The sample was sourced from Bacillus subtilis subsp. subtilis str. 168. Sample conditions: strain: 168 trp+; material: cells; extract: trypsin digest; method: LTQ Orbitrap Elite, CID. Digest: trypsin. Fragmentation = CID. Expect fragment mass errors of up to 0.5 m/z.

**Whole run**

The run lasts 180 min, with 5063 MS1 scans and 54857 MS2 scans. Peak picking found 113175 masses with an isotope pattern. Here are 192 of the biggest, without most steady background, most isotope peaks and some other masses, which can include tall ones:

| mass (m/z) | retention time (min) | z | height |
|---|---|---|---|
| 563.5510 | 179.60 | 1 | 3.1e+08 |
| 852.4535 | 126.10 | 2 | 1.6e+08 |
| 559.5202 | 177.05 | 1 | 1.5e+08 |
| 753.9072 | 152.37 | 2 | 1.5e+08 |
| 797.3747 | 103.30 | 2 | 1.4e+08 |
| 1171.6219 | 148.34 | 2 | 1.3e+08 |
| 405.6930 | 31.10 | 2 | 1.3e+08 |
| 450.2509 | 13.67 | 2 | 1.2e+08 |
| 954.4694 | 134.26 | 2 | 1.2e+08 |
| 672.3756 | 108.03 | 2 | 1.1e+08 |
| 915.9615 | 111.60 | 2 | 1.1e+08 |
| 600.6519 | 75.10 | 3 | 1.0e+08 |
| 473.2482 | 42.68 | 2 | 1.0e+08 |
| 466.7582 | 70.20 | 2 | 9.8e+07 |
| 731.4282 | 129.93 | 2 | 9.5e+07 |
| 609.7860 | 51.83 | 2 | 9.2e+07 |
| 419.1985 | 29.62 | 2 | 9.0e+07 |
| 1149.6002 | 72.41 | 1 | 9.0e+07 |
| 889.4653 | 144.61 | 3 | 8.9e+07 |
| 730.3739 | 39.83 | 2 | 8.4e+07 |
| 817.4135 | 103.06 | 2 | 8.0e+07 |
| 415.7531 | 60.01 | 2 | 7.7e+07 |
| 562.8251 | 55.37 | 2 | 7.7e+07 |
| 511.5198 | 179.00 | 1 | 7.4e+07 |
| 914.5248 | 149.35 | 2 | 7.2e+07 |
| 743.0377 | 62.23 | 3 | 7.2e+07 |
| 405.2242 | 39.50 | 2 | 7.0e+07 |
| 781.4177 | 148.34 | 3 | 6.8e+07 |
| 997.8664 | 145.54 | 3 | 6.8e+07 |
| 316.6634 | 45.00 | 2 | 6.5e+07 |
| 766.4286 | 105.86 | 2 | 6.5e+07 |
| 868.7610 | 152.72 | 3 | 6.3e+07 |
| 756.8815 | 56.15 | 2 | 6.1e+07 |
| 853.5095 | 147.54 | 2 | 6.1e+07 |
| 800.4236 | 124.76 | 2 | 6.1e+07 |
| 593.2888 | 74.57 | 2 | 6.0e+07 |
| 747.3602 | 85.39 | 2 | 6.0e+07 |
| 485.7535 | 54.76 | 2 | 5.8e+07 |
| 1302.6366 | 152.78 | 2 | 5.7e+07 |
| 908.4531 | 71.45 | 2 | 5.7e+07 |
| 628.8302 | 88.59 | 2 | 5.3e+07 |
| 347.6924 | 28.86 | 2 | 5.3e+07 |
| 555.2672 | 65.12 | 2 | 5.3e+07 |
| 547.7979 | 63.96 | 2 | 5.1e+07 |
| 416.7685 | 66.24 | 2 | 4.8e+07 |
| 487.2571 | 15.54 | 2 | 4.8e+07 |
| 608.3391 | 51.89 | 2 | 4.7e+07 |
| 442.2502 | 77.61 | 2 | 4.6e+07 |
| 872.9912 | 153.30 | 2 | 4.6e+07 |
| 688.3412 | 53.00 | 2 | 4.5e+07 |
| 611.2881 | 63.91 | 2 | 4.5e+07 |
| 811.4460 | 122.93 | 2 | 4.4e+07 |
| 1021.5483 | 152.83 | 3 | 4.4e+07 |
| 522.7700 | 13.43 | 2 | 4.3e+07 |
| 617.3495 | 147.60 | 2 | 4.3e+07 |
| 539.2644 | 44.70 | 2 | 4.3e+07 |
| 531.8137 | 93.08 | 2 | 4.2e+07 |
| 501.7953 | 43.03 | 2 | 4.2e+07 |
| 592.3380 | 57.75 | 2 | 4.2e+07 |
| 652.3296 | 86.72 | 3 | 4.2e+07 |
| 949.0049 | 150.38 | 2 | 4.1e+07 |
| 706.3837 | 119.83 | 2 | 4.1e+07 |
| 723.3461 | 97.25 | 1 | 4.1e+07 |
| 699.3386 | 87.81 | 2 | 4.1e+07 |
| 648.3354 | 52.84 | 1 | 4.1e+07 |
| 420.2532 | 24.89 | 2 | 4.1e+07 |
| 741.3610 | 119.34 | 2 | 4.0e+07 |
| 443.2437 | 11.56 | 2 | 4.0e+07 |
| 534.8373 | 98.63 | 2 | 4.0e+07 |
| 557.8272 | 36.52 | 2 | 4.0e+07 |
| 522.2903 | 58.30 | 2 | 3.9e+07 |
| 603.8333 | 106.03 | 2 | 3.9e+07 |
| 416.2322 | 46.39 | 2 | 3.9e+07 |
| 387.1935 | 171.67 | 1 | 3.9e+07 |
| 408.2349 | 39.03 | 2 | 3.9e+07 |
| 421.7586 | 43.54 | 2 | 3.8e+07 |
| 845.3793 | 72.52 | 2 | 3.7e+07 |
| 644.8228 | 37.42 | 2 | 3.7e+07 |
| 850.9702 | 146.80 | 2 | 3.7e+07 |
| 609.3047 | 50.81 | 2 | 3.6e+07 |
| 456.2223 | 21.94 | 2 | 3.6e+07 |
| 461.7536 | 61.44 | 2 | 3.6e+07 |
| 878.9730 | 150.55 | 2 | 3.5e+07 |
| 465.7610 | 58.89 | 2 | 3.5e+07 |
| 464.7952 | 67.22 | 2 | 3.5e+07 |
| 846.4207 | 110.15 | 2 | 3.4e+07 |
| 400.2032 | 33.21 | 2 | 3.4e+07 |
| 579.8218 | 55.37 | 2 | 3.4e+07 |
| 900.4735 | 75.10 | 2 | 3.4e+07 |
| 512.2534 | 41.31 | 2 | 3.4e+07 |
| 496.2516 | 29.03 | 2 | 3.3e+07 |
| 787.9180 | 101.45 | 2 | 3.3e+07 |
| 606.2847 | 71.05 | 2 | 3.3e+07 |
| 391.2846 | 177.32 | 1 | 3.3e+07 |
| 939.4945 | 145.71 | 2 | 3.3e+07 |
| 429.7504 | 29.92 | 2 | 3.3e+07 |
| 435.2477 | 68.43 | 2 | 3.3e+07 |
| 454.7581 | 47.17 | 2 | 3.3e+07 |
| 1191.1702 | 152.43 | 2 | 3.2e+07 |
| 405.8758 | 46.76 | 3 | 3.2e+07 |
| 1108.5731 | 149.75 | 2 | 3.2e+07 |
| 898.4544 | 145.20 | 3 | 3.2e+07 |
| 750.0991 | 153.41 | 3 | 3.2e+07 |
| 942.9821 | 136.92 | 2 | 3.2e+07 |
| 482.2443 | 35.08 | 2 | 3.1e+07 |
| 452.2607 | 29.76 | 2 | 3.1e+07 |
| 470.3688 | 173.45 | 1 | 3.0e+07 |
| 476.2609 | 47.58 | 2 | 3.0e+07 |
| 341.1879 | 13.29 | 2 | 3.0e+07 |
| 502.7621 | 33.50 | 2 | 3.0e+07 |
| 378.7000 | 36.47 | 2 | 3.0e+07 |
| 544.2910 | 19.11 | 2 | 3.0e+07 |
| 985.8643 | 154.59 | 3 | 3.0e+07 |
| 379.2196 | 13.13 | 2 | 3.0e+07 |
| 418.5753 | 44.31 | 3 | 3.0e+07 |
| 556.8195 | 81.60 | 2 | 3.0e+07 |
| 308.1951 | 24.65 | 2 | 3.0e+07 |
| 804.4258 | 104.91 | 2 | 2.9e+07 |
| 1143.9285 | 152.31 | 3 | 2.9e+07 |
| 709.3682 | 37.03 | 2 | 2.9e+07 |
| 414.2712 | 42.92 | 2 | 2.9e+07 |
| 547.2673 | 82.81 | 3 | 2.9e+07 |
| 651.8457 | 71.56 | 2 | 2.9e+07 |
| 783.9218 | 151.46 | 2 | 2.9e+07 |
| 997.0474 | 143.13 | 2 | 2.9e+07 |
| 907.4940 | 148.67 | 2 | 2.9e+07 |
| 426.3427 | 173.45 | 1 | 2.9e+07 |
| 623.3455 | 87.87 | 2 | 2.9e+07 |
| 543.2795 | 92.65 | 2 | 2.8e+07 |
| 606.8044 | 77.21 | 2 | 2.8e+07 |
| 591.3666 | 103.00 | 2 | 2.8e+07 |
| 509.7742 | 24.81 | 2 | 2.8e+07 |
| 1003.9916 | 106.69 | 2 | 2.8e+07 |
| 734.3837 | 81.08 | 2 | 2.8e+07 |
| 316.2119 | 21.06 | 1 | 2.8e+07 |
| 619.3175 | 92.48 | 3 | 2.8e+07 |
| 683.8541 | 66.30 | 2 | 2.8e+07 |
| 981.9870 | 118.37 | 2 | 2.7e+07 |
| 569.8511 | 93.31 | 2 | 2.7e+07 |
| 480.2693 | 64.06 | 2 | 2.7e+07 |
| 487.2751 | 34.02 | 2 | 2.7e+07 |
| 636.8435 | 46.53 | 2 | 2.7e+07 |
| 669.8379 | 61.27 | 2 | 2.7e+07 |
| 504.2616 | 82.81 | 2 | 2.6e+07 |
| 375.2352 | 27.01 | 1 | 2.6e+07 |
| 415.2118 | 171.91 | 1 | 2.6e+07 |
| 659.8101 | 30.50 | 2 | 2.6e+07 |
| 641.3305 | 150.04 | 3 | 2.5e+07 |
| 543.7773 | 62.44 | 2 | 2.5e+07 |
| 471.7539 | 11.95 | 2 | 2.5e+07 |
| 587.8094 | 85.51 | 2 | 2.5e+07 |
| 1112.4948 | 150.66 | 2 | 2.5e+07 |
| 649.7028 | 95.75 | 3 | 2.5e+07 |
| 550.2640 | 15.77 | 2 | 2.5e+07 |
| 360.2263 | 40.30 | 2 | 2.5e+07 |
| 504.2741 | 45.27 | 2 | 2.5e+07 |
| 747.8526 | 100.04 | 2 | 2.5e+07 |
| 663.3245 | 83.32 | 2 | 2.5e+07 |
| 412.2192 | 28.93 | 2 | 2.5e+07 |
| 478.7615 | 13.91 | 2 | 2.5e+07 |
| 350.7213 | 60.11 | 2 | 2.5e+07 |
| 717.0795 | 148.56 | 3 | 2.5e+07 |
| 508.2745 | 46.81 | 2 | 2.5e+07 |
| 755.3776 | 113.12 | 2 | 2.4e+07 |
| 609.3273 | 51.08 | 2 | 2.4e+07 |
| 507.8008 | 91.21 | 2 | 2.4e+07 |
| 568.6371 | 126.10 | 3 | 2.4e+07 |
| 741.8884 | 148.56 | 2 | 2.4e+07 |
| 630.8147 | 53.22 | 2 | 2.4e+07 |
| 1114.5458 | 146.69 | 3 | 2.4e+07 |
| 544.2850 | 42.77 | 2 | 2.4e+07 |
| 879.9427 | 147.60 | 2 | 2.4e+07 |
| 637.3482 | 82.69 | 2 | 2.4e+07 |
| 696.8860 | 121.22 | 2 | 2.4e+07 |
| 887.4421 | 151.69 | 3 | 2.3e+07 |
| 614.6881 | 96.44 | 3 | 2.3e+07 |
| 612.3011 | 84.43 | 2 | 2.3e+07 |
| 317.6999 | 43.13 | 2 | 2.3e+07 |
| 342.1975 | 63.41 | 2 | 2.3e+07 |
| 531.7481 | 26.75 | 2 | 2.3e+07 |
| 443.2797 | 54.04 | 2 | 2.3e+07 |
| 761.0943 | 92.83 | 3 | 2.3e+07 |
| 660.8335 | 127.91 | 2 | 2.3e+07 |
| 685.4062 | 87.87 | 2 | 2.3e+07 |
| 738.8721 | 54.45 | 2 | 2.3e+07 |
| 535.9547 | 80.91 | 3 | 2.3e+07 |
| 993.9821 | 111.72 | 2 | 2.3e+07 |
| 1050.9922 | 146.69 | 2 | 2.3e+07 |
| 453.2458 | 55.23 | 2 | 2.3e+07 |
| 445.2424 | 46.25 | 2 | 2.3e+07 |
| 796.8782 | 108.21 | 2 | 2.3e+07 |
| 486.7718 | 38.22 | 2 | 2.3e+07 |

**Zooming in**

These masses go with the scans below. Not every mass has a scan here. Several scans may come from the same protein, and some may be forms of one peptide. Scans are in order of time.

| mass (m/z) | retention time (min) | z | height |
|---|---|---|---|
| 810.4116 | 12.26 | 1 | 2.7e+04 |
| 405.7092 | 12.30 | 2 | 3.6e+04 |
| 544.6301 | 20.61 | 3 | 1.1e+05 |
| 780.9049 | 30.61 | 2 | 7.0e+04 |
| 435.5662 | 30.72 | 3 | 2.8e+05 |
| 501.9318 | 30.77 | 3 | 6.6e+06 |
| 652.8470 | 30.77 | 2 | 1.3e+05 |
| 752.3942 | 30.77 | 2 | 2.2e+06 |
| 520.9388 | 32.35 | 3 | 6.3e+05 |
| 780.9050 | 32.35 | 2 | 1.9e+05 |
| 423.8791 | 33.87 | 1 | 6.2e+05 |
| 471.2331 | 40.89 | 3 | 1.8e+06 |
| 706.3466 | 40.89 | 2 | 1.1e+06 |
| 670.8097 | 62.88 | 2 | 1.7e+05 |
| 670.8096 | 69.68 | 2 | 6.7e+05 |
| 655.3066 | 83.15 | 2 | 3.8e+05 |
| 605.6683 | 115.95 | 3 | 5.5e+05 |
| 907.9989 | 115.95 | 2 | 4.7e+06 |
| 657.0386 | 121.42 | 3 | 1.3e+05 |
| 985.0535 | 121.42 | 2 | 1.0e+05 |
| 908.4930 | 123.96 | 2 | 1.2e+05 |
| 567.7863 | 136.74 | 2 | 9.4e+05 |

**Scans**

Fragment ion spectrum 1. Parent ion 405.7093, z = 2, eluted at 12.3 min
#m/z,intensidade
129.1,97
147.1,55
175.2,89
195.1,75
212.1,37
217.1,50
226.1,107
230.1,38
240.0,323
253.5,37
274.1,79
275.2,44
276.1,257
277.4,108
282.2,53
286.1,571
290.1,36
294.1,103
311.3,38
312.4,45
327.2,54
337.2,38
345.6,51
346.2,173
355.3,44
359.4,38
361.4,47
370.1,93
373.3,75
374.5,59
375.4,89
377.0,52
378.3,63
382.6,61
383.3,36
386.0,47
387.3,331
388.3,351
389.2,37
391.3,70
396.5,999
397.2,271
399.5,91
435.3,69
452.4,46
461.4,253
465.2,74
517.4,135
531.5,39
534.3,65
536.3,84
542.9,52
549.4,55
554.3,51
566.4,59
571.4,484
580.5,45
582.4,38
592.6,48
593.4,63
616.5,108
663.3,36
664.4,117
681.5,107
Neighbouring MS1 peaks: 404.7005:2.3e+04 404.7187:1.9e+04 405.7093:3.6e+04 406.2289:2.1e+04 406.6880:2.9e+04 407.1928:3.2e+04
Hits:
1. (-17.03)-QQPQAQK: strong
Ion assignments: 129.1: y1-H2O; 147.1: y1; 212.1: a2; 240.0: b2; 275.2: y2; 286.1: y5++; 337.2: b3; 346.2: y3; 396.5: prec-H2O++; 465.2: b4; 536.3: b5; 554.3: y5-NH3; 571.4: y5; 664.4: b6

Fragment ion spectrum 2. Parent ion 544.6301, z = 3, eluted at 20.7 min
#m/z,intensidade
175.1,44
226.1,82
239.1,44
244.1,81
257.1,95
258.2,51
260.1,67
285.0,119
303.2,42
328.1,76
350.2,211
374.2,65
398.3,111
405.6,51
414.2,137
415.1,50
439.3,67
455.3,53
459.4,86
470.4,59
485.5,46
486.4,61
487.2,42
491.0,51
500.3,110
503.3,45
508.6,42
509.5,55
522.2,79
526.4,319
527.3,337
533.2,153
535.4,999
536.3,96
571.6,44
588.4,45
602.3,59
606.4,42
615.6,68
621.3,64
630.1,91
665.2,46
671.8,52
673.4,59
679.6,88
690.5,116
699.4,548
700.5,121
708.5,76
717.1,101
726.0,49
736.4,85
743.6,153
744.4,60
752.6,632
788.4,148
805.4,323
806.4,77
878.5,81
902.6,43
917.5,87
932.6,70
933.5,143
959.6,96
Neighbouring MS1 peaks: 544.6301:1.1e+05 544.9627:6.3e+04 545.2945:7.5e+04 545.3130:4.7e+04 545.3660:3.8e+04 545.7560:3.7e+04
Hits:
1. KAQQSFDKPVEVQK: very strong
Ion assignments: 257.1: y2-H2O; 328.1: b3; 350.2: y6++; 374.2: y3; 414.2: y7++; 439.3: b4-NH3; 503.3: y4; 526.4: b5-NH3; 602.3: y5; 630.1: b11++; 673.4: b6-NH3; 679.6: b12++; 690.5: b6; 699.4: y6; 700.5: y6 isotope; 717.1: y12++; 743.6: b13++ or y13-H2O++; 752.6: y13++; 805.4: b7; 806.4: b7 isotope; 933.5: b8

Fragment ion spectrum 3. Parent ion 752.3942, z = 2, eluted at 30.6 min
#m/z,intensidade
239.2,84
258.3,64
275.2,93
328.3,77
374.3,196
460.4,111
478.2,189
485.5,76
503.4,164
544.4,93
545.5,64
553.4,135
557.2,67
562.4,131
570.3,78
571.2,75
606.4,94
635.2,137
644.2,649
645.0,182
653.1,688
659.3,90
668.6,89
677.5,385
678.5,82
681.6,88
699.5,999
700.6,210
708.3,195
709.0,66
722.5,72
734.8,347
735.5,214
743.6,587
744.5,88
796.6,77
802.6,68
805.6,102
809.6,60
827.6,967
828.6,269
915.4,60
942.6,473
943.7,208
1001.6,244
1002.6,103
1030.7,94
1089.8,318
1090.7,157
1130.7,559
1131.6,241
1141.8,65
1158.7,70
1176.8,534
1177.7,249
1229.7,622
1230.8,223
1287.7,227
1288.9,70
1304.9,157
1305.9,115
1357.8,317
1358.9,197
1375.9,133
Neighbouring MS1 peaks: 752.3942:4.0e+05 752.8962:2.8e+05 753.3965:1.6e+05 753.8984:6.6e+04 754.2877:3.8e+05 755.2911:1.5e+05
Relative to scan 2, this peptide measures about 128.09 Da lighter. Shared peaks include that scan's y3, y4 and y6. Shifted by that mass, divided by the ion's charge: scan 2's b6 to 562.4 (b5 here), b7 to 677.5 (b6 here), b8 to 805.6 (b7 here), y12++ to 653.1 (y11++ here).
Hits:
1. AQQSFDKPVEVQK: very strong
Ion assignments: 258.3: y2-NH3; 275.2: y2; 328.3: b3; 374.3: y3; 485.5: y4-H2O; 503.4: y4; 544.4: b5-H2O; 562.4: b5; 653.1: y11++; 659.3: b6-H2O; 677.5: b6; 678.5: b6 isotope; 681.6: y6-H2O; 699.5: y6; 700.6: y6 isotope; 743.6: prec-H2O++; 805.6: b7; 809.6: y7-H2O; 827.6: y7; 828.6: y7 isotope; 942.6: y8; 943.7: y8 isotope; 1001.6: b9; 1002.6: b9 isotope; 1089.8: y9; 1090.7: y9 isotope; 1130.7: b10; 1131.6: b10 isotope; 1158.7: y10-H2O; 1176.8: y10; 1177.7: y10 isotope; 1229.7: b11; 1230.8: b11 isotope; 1287.7: y11-NH3; 1288.9: y11-NH3 isotope; 1304.9: y11; 1305.9: y11 isotope; 1357.8: b12; 1358.9: b12 isotope

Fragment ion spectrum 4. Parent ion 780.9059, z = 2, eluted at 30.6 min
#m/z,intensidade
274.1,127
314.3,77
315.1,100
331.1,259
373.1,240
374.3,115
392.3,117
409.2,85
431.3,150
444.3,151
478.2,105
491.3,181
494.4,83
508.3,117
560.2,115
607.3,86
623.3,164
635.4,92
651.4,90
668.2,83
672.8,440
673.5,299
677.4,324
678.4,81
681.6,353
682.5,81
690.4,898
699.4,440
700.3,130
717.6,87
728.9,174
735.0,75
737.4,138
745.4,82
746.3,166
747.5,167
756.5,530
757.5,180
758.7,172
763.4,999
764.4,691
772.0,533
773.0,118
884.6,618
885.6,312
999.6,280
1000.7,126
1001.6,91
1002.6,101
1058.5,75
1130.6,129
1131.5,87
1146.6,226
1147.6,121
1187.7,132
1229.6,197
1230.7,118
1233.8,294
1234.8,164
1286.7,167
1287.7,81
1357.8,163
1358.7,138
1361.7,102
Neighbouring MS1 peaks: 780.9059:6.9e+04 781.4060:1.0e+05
Compared with scan 3, the neutral mass is about 57.02 Da heavier. Recurring here: scan 3's b6, b10, b11 and b12. Moved by the same mass: that scan's y3 to 431.3, y6 to 756.5, y7 to 884.6, y8 to 999.6, y9 to 1146.6.
Hits:
1. AQQSFDKPVEVQK(+57.02): weak
2. AQQSFDKPVE(+57.02)VQK: very weak
Ion assignments (first sequence): 314.3: y2-H2O; 431.3: y3; 677.4: b6; 678.4: b6 isotope; 681.6: y11++; 756.5: y6; 757.5: y6 isotope; 772.0: prec-H2O++; 884.6: y7; 885.6: y7 isotope; 999.6: y8; 1000.7: y8 isotope; 1130.6: b10; 1131.5: b10 isotope; 1146.6: y9; 1147.6: y9 isotope; 1229.6: b11; 1230.7: b11 isotope; 1233.8: y10; 1234.8: y10 isotope; 1357.8: b12; 1358.7: b12 isotope; 1361.7: y11

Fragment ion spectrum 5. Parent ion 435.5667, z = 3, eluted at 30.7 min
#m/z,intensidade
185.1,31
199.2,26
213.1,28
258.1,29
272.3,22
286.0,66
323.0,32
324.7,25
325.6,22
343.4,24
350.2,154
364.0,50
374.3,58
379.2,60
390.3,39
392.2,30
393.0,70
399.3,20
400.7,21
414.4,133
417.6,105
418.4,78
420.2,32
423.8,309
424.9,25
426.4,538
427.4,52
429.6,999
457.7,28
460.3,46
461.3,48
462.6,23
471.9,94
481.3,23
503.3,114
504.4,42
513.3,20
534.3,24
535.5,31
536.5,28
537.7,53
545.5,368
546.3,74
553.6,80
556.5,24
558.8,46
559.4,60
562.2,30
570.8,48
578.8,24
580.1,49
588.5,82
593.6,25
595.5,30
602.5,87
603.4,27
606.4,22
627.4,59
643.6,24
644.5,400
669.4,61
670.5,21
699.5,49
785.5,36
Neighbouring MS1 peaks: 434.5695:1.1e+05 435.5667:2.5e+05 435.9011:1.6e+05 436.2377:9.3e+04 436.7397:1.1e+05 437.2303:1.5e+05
Compared with scan 3, this peptide measures about 199.10 Da lighter. The peaks in common include that scan's y3, y4 and y6. Shifted by that mass: scan 3's b7 to 606.4 (b5 here).
Hits:
1. QSFDKPVEVQK: very strong
Ion assignments: 350.2: y6++; 374.3: y3; 414.4: y7++; 429.6: prec-H2O+++; 471.9: y8++; 503.3: y4; 504.4: y4 isotope; 545.5: y9++; 602.5: y5; 603.4: y5 isotope; 606.4: b5; 699.5: y6

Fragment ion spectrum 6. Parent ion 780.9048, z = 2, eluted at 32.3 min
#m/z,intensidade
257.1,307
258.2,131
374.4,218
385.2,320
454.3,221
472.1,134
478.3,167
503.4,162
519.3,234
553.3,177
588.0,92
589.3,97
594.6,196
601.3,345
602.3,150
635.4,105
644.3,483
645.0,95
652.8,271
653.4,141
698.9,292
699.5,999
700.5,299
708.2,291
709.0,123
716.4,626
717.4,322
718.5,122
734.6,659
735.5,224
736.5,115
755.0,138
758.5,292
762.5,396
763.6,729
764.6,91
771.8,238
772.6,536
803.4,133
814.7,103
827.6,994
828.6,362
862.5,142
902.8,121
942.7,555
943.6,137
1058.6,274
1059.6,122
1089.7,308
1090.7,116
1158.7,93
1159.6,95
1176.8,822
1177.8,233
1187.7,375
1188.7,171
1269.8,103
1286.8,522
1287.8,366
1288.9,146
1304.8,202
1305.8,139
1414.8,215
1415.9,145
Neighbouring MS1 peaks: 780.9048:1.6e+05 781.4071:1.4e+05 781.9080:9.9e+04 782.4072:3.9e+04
Relative to scan 3, the neutral mass is about 57.02 Da heavier. Shared peaks include that scan's y3, y4, y6, y7, y8, y9, y10 and y11. Shifted by that mass: that scan's b3 to 385.2, b7 to 862.5, b9 to 1058.6, b10 to 1187.7, b11 to 1286.8.
Hits:
1. (+57.02)-AQQSFDKPVEVQK: moderate
Ion assignments: 374.4: y3; 385.2: b3; 454.3: b4-H2O; 503.4: y4; 594.6: b10++; 601.3: b5-H2O; 699.5: y6; 700.5: y6 isotope; 708.2: y12-H2O++ or b12++; 716.4: b6-H2O; 717.4: b6-H2O isotope; 827.6: y7; 828.6: y7 isotope; 862.5: b7; 942.7: y8; 943.6: y8 isotope; 1058.6: b9; 1059.6: b9 isotope; 1089.7: y9; 1090.7: y9 isotope; 1158.7: y10-H2O; 1176.8: y10; 1177.8: y10 isotope; 1187.7: b10; 1188.7: b10 isotope; 1269.8: b11-NH3; 1286.8: b11; 1287.8: b11 isotope; 1304.8: y11; 1305.8: y11 isotope; 1414.8: b12; 1415.9: b12 isotope

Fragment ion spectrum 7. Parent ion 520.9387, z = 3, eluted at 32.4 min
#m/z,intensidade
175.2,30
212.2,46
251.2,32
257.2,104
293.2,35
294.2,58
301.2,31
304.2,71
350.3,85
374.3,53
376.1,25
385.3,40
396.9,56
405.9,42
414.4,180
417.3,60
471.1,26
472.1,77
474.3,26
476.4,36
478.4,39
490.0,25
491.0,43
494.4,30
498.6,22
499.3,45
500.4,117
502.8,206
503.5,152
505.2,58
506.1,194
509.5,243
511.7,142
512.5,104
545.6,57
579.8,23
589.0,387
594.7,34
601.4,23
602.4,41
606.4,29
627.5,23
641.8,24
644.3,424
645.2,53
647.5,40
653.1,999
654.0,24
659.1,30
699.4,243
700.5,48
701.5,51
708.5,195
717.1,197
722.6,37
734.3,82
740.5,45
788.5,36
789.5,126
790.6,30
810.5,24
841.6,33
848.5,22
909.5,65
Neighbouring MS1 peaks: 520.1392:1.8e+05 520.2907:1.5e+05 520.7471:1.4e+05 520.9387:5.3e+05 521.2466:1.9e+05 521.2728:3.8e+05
Compared with scan 3, the neutral mass is about 57.02 Da heavier. Recurring here: scan 3's y3, y4, y6 and y11++. Shifted by that mass: that scan's b3 to 385.3, b6 to 734.3.
Hits:
1. (+57.02)-AQQSFDKPVEVQK: moderate
Ion assignments: 257.2: b2 or y2-H2O; 350.3: y6++; 374.3: y3; 385.3: b3; 414.4: y7++; 503.5: y4; 589.0: y10++; 602.4: y5; 644.3: b11++; 653.1: y11++; 699.4: y6; 700.5: y6 isotope; 717.1: y12++; 734.3: b6

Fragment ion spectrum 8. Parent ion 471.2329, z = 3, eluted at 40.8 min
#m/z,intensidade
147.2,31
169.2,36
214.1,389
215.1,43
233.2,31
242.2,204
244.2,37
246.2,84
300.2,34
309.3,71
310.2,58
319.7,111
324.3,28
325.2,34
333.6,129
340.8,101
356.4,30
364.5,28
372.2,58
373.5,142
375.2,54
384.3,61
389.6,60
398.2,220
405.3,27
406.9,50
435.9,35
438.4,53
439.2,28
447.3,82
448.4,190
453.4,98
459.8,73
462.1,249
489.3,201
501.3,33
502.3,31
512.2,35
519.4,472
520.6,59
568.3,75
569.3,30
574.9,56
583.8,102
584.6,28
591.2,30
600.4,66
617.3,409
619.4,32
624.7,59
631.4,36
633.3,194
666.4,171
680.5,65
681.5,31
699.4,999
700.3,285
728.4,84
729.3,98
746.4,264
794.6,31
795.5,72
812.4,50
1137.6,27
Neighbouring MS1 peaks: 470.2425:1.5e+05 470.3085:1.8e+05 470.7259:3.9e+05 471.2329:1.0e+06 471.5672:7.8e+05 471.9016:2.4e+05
Hits:
1. KDQFFEQNEVK: very strong
Ion assignments: 147.2: y1; 244.2: b2; 246.2: y2; 309.3: y5++; 333.6: b5++; 372.2: b3; 373.5: y6++; 375.2: y3; 398.2: b6++; 447.3: y7++; 453.4: b7-H2O++; 462.1: b7++; 489.3: y4; 501.3: b4-H2O; 519.4: b8++ or b4; 583.8: b9++; 617.3: y5; 633.3: b10++ or y10-H2O++; 666.4: b5; 728.4: y6-H2O; 729.3: y6-NH3; 746.4: y6; 795.5: b6

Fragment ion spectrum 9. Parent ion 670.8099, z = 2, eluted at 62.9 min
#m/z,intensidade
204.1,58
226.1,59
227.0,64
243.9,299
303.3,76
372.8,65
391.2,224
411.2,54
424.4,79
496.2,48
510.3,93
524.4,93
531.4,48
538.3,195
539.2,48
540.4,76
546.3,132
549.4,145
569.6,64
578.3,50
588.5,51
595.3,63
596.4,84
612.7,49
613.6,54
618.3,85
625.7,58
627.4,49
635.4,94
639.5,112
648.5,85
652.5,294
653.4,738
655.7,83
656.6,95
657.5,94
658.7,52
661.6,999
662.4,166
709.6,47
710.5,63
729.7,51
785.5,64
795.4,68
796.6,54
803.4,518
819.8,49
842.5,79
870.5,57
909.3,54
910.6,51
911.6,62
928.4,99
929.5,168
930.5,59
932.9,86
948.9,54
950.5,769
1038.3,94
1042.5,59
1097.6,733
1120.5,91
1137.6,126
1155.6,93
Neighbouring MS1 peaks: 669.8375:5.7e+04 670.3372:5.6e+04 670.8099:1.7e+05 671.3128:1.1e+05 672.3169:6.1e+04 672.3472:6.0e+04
Hits: not identified

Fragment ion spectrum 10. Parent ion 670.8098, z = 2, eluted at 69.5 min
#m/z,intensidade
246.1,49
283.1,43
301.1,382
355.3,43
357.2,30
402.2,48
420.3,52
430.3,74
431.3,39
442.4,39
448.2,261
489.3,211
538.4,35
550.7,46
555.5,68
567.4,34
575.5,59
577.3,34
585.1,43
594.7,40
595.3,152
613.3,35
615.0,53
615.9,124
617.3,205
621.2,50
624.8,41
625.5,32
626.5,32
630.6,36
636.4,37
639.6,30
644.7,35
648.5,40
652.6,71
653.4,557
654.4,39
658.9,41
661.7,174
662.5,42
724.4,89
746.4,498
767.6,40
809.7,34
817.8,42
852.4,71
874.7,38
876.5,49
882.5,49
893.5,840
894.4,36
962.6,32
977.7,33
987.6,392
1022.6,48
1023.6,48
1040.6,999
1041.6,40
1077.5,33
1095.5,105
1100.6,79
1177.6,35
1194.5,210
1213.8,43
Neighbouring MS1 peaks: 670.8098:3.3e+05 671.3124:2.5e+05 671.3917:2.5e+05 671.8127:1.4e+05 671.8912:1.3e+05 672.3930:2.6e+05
Hits:
1. (+57.02)-DQFFEQNEVK: weak
2. D(+57.02)QFFEQNEVK: very weak
Ion assignments (first sequence): 246.1: y2; 283.1: b2-H2O; 301.1: b2; 357.2: y3-H2O; 420.3: a3; 430.3: b3-H2O; 448.2: b3; 489.3: y4; 577.3: b4-H2O; 595.3: b4; 617.3: y5; 661.7: prec-H2O++; 724.4: b5; 746.4: y6; 852.4: b6; 876.5: y7-NH3; 893.5: y7; 894.4: y7 isotope; 1022.6: y8-H2O; 1040.6: y8; 1041.6: y8 isotope; 1077.5: b8-H2O; 1095.5: b8; 1177.6: b9-NH3; 1194.5: b9

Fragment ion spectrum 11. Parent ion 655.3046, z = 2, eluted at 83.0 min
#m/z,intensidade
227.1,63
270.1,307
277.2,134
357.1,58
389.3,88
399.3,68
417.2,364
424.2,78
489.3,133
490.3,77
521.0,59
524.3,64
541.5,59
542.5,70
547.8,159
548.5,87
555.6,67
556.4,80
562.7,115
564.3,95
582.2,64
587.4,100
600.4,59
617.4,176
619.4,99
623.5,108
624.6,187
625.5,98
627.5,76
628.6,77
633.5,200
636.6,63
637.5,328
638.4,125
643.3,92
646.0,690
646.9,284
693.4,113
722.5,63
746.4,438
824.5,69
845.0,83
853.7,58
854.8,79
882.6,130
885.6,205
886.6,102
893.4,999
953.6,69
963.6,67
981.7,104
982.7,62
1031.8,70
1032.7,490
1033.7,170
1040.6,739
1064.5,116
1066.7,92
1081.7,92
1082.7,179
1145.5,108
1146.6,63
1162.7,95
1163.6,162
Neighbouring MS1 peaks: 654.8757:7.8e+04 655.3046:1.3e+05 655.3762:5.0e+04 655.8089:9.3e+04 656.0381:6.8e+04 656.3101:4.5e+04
Relative to scan 8, this peptide measures about 102.08 Da lighter. The peaks in common include that scan's y4, y5 and y6. Moved by the same mass: that scan's b3 to 270.1 (b2 here), b5 to 564.3 (b4 here), b6 to 693.4 (b5 here).
Hits:
1. (+26.02)-DQFFEQNEVK: moderate
Ion assignments: 270.1: b2; 389.3: a3; 399.3: b3-H2O; 417.2: b3; 489.3: y4; 521.0: y8++; 564.3: b4; 600.4: y5-NH3; 617.4: y5; 646.0: prec-H2O++; 693.4: b5; 746.4: y6; 893.4: y7; 1040.6: y8; 1064.5: b8; 1145.5: b9-H2O; 1163.6: b9

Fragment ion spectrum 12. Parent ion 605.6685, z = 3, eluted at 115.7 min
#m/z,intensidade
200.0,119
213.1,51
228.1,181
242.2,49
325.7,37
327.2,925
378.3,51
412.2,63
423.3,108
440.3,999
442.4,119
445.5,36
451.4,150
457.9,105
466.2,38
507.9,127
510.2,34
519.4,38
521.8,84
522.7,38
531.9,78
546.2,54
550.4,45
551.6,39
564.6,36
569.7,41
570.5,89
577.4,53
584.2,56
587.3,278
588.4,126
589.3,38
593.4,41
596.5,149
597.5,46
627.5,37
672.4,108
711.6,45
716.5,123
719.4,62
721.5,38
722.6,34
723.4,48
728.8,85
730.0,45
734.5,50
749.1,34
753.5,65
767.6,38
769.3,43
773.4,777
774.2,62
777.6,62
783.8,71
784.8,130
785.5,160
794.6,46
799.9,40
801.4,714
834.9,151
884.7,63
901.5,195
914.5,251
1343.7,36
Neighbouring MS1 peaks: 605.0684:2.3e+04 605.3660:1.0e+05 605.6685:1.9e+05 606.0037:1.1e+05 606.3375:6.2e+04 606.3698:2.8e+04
Hits:
1. YPLLNAEIQGDELIVK: very strong
Ion assignments: 228.1: y2-H2O; 442.4: y8-H2O++; 451.4: y8++; 457.9: b8++; 507.9: y9++; 521.8: b9++; 550.4: b10++; 672.4: b6; 716.5: y6; 721.5: y13++; 728.8: b13++; 773.4: y7; 785.5: b14++; 801.4: b7; 834.9: b15++; 901.5: y8; 914.5: b8; 1343.7: b12

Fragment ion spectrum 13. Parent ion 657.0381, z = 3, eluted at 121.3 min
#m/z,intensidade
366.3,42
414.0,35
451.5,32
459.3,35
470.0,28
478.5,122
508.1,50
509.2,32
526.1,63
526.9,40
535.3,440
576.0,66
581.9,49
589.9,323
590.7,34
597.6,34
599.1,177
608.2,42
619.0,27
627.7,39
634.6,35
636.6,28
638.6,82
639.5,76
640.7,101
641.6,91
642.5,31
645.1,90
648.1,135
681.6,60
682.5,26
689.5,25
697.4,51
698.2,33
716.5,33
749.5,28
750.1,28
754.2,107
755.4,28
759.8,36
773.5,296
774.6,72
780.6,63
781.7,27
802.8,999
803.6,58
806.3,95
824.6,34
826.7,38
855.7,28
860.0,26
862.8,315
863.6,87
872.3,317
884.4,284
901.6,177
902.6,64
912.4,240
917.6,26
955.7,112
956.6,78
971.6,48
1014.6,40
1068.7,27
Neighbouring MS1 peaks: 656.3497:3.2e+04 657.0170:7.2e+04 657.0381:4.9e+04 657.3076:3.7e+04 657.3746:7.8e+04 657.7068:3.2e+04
Relative to scan 12, this peptide measures about 154.11 Da heavier. Shared peaks include that scan's y6, y7, y8, y8++ and y9++. Shifted by that mass, divided by the ion's charge: that scan's b7 to 955.7 (b8 here), b8 to 1068.7 (b9 here), b8++ to 535.3 (b9++ here), b10++ to 627.7 (b11++ here), b13++ to 806.3 (b14++ here).
Hits:
1. (+26.02)-KYPLLNAEIQGDELIVK: moderate
Ion assignments: 451.5: y8++; 478.5: b8++; 508.1: y9++; 535.3: b9++; 589.9: b10-H2O++; 599.1: b10++ or y11-H2O++; 608.2: y11++; 627.7: b11++; 716.5: y6; 773.5: y7; 774.6: y7 isotope; 806.3: b14++; 862.8: b15++; 901.6: y8; 902.6: y8 isotope; 912.4: b16++; 955.7: b8; 956.6: b8 isotope; 1014.6: y9; 1068.7: b9

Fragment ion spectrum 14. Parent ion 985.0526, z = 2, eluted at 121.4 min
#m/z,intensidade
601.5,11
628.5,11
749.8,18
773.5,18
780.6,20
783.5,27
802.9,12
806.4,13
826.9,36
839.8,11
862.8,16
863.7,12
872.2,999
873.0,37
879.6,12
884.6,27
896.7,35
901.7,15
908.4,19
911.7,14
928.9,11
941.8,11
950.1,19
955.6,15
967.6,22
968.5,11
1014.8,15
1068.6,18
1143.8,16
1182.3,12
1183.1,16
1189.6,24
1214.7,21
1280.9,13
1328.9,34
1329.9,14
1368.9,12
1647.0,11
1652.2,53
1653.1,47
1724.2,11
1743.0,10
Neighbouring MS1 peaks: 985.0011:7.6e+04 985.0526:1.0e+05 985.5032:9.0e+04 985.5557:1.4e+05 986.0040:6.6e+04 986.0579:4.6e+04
Hits:
1. (+26.02)-KYPLLNAEIQGDELIVK: moderate
Ion assignments: 884.6: y8-NH3; 1214.7: y11; 1328.9: y12; 1329.9: y12 isotope; 1652.2: y15; 1653.1: y15 isotope

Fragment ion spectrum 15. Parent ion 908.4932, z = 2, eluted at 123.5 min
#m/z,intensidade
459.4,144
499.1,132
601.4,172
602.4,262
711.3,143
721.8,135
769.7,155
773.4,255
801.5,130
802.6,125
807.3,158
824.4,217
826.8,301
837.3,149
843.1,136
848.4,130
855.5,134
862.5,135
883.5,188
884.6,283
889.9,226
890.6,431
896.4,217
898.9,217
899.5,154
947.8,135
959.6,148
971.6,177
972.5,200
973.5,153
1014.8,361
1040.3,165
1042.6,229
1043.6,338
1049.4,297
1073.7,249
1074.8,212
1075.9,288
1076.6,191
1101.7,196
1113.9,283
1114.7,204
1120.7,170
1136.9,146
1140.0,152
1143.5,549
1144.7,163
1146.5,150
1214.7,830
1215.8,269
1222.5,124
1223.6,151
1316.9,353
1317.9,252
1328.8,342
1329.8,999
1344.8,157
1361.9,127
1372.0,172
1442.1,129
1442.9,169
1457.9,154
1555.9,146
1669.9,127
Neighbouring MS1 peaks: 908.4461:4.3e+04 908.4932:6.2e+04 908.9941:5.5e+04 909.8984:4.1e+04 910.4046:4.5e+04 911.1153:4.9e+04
Hits:
1. YPLLN(+0.98)AEIQGDELIVK: very strong
Ion assignments: 459.4: a4; 601.4: y5; 602.4: b5; 773.4: y7; 826.8: y15++; 883.5: y8-H2O; 884.6: y8-NH3; 899.5: prec-H2O++; 1014.8: y9; 1043.6: b9; 1143.5: y10; 1144.7: y10 isotope; 1214.7: y11; 1329.8: y12; 1344.8: b12; 1442.9: y13; 1457.9: b13; 1555.9: y14; 1669.9: b15

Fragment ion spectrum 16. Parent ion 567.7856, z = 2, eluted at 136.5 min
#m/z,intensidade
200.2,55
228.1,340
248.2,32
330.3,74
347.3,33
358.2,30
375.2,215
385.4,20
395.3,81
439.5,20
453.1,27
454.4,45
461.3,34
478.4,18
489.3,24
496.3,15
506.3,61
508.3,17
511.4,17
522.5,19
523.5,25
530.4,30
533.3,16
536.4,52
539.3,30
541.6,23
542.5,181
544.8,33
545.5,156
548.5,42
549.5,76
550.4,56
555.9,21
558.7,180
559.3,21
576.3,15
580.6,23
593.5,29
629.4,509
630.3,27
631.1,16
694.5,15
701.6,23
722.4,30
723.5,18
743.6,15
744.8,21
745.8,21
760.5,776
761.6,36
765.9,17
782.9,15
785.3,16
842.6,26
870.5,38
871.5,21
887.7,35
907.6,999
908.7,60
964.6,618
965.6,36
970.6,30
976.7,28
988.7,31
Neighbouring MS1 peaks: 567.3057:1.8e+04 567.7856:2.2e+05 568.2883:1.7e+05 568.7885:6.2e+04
Hits:
1. (+57.02)-LGFMSFFTK: weak
Ion assignments: 200.2: a2; 228.1: b2; 248.2: y2; 347.3: a3; 375.2: b3; 395.3: y3; 454.4: y7++; 506.3: b4; 542.5: y4; 558.7: prec-H2O++; 593.5: b5; 629.4: y5; 630.3: y5 isotope; 722.4: b6-H2O; 723.5: b6-H2O isotope; 760.5: y6; 761.6: y6 isotope; 907.6: y7; 908.7: y7 isotope; 964.6: y8; 965.6: y8 isotope; 970.6: b8-H2O; 988.7: b8

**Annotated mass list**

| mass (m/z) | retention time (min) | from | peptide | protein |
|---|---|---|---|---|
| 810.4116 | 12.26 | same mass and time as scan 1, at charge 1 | (-17.03)-QQPQAQK | odhB |
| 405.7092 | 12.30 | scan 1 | (-17.03)-QQPQAQK | odhB |
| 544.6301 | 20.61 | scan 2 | KAQQSFDKPVEVQK | odhB |
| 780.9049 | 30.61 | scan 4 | AQQSFDKPVEVQK(+57.02) (uncertain) | odhB, if the peptide is right |
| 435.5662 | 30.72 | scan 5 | QSFDKPVEVQK | odhB |
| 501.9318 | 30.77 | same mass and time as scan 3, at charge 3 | AQQSFDKPVEVQK | odhB |
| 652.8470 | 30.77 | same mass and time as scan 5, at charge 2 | QSFDKPVEVQK | odhB |
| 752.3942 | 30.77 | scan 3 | AQQSFDKPVEVQK | odhB |
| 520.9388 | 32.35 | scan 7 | (+57.02)-AQQSFDKPVEVQK (uncertain) | odhB, if the peptide is right |
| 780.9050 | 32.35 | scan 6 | (+57.02)-AQQSFDKPVEVQK (uncertain) | odhB, if the peptide is right |
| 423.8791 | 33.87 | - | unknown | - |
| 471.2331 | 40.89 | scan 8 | KDQFFEQNEVK | odhB |
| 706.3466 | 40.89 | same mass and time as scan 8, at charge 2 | KDQFFEQNEVK | odhB |
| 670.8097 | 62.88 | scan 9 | unknown | - |
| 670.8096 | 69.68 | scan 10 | (+57.02)-DQFFEQNEVK (only a guess) | odhB, if the peptide is right |
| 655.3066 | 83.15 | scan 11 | (+26.02)-DQFFEQNEVK (uncertain) | odhB, if the peptide is right |
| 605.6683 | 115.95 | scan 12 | YPLLNAEIQGDELIVK | odhB |
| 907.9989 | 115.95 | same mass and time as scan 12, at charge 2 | YPLLNAEIQGDELIVK | odhB |
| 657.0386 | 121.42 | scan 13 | (+26.02)-KYPLLNAEIQGDELIVK (uncertain) | odhB, if the peptide is right |
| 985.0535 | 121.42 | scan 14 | (+26.02)-KYPLLNAEIQGDELIVK (uncertain) | odhB, if the peptide is right |
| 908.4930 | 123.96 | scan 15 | YPLLN(+0.98)AEIQGDELIVK | odhB |
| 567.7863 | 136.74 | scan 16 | (+57.02)-LGFMSFFTK (only a guess) | odhB, if the peptide is right |

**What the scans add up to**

- Scans 1, 2, 3, 5, 8, 12 and 15: 6 peptides of Dihydrolipoyllysine-residue succinyltransferase component of 2-oxoglutarate dehydrogenase complex (odhB, P16263). These scans cover residues 172-191, 232-242 and 260-275 of its 417 residues. Scans 4, 6, 7, 10, 11, 13, 14 and 16 may belong here too.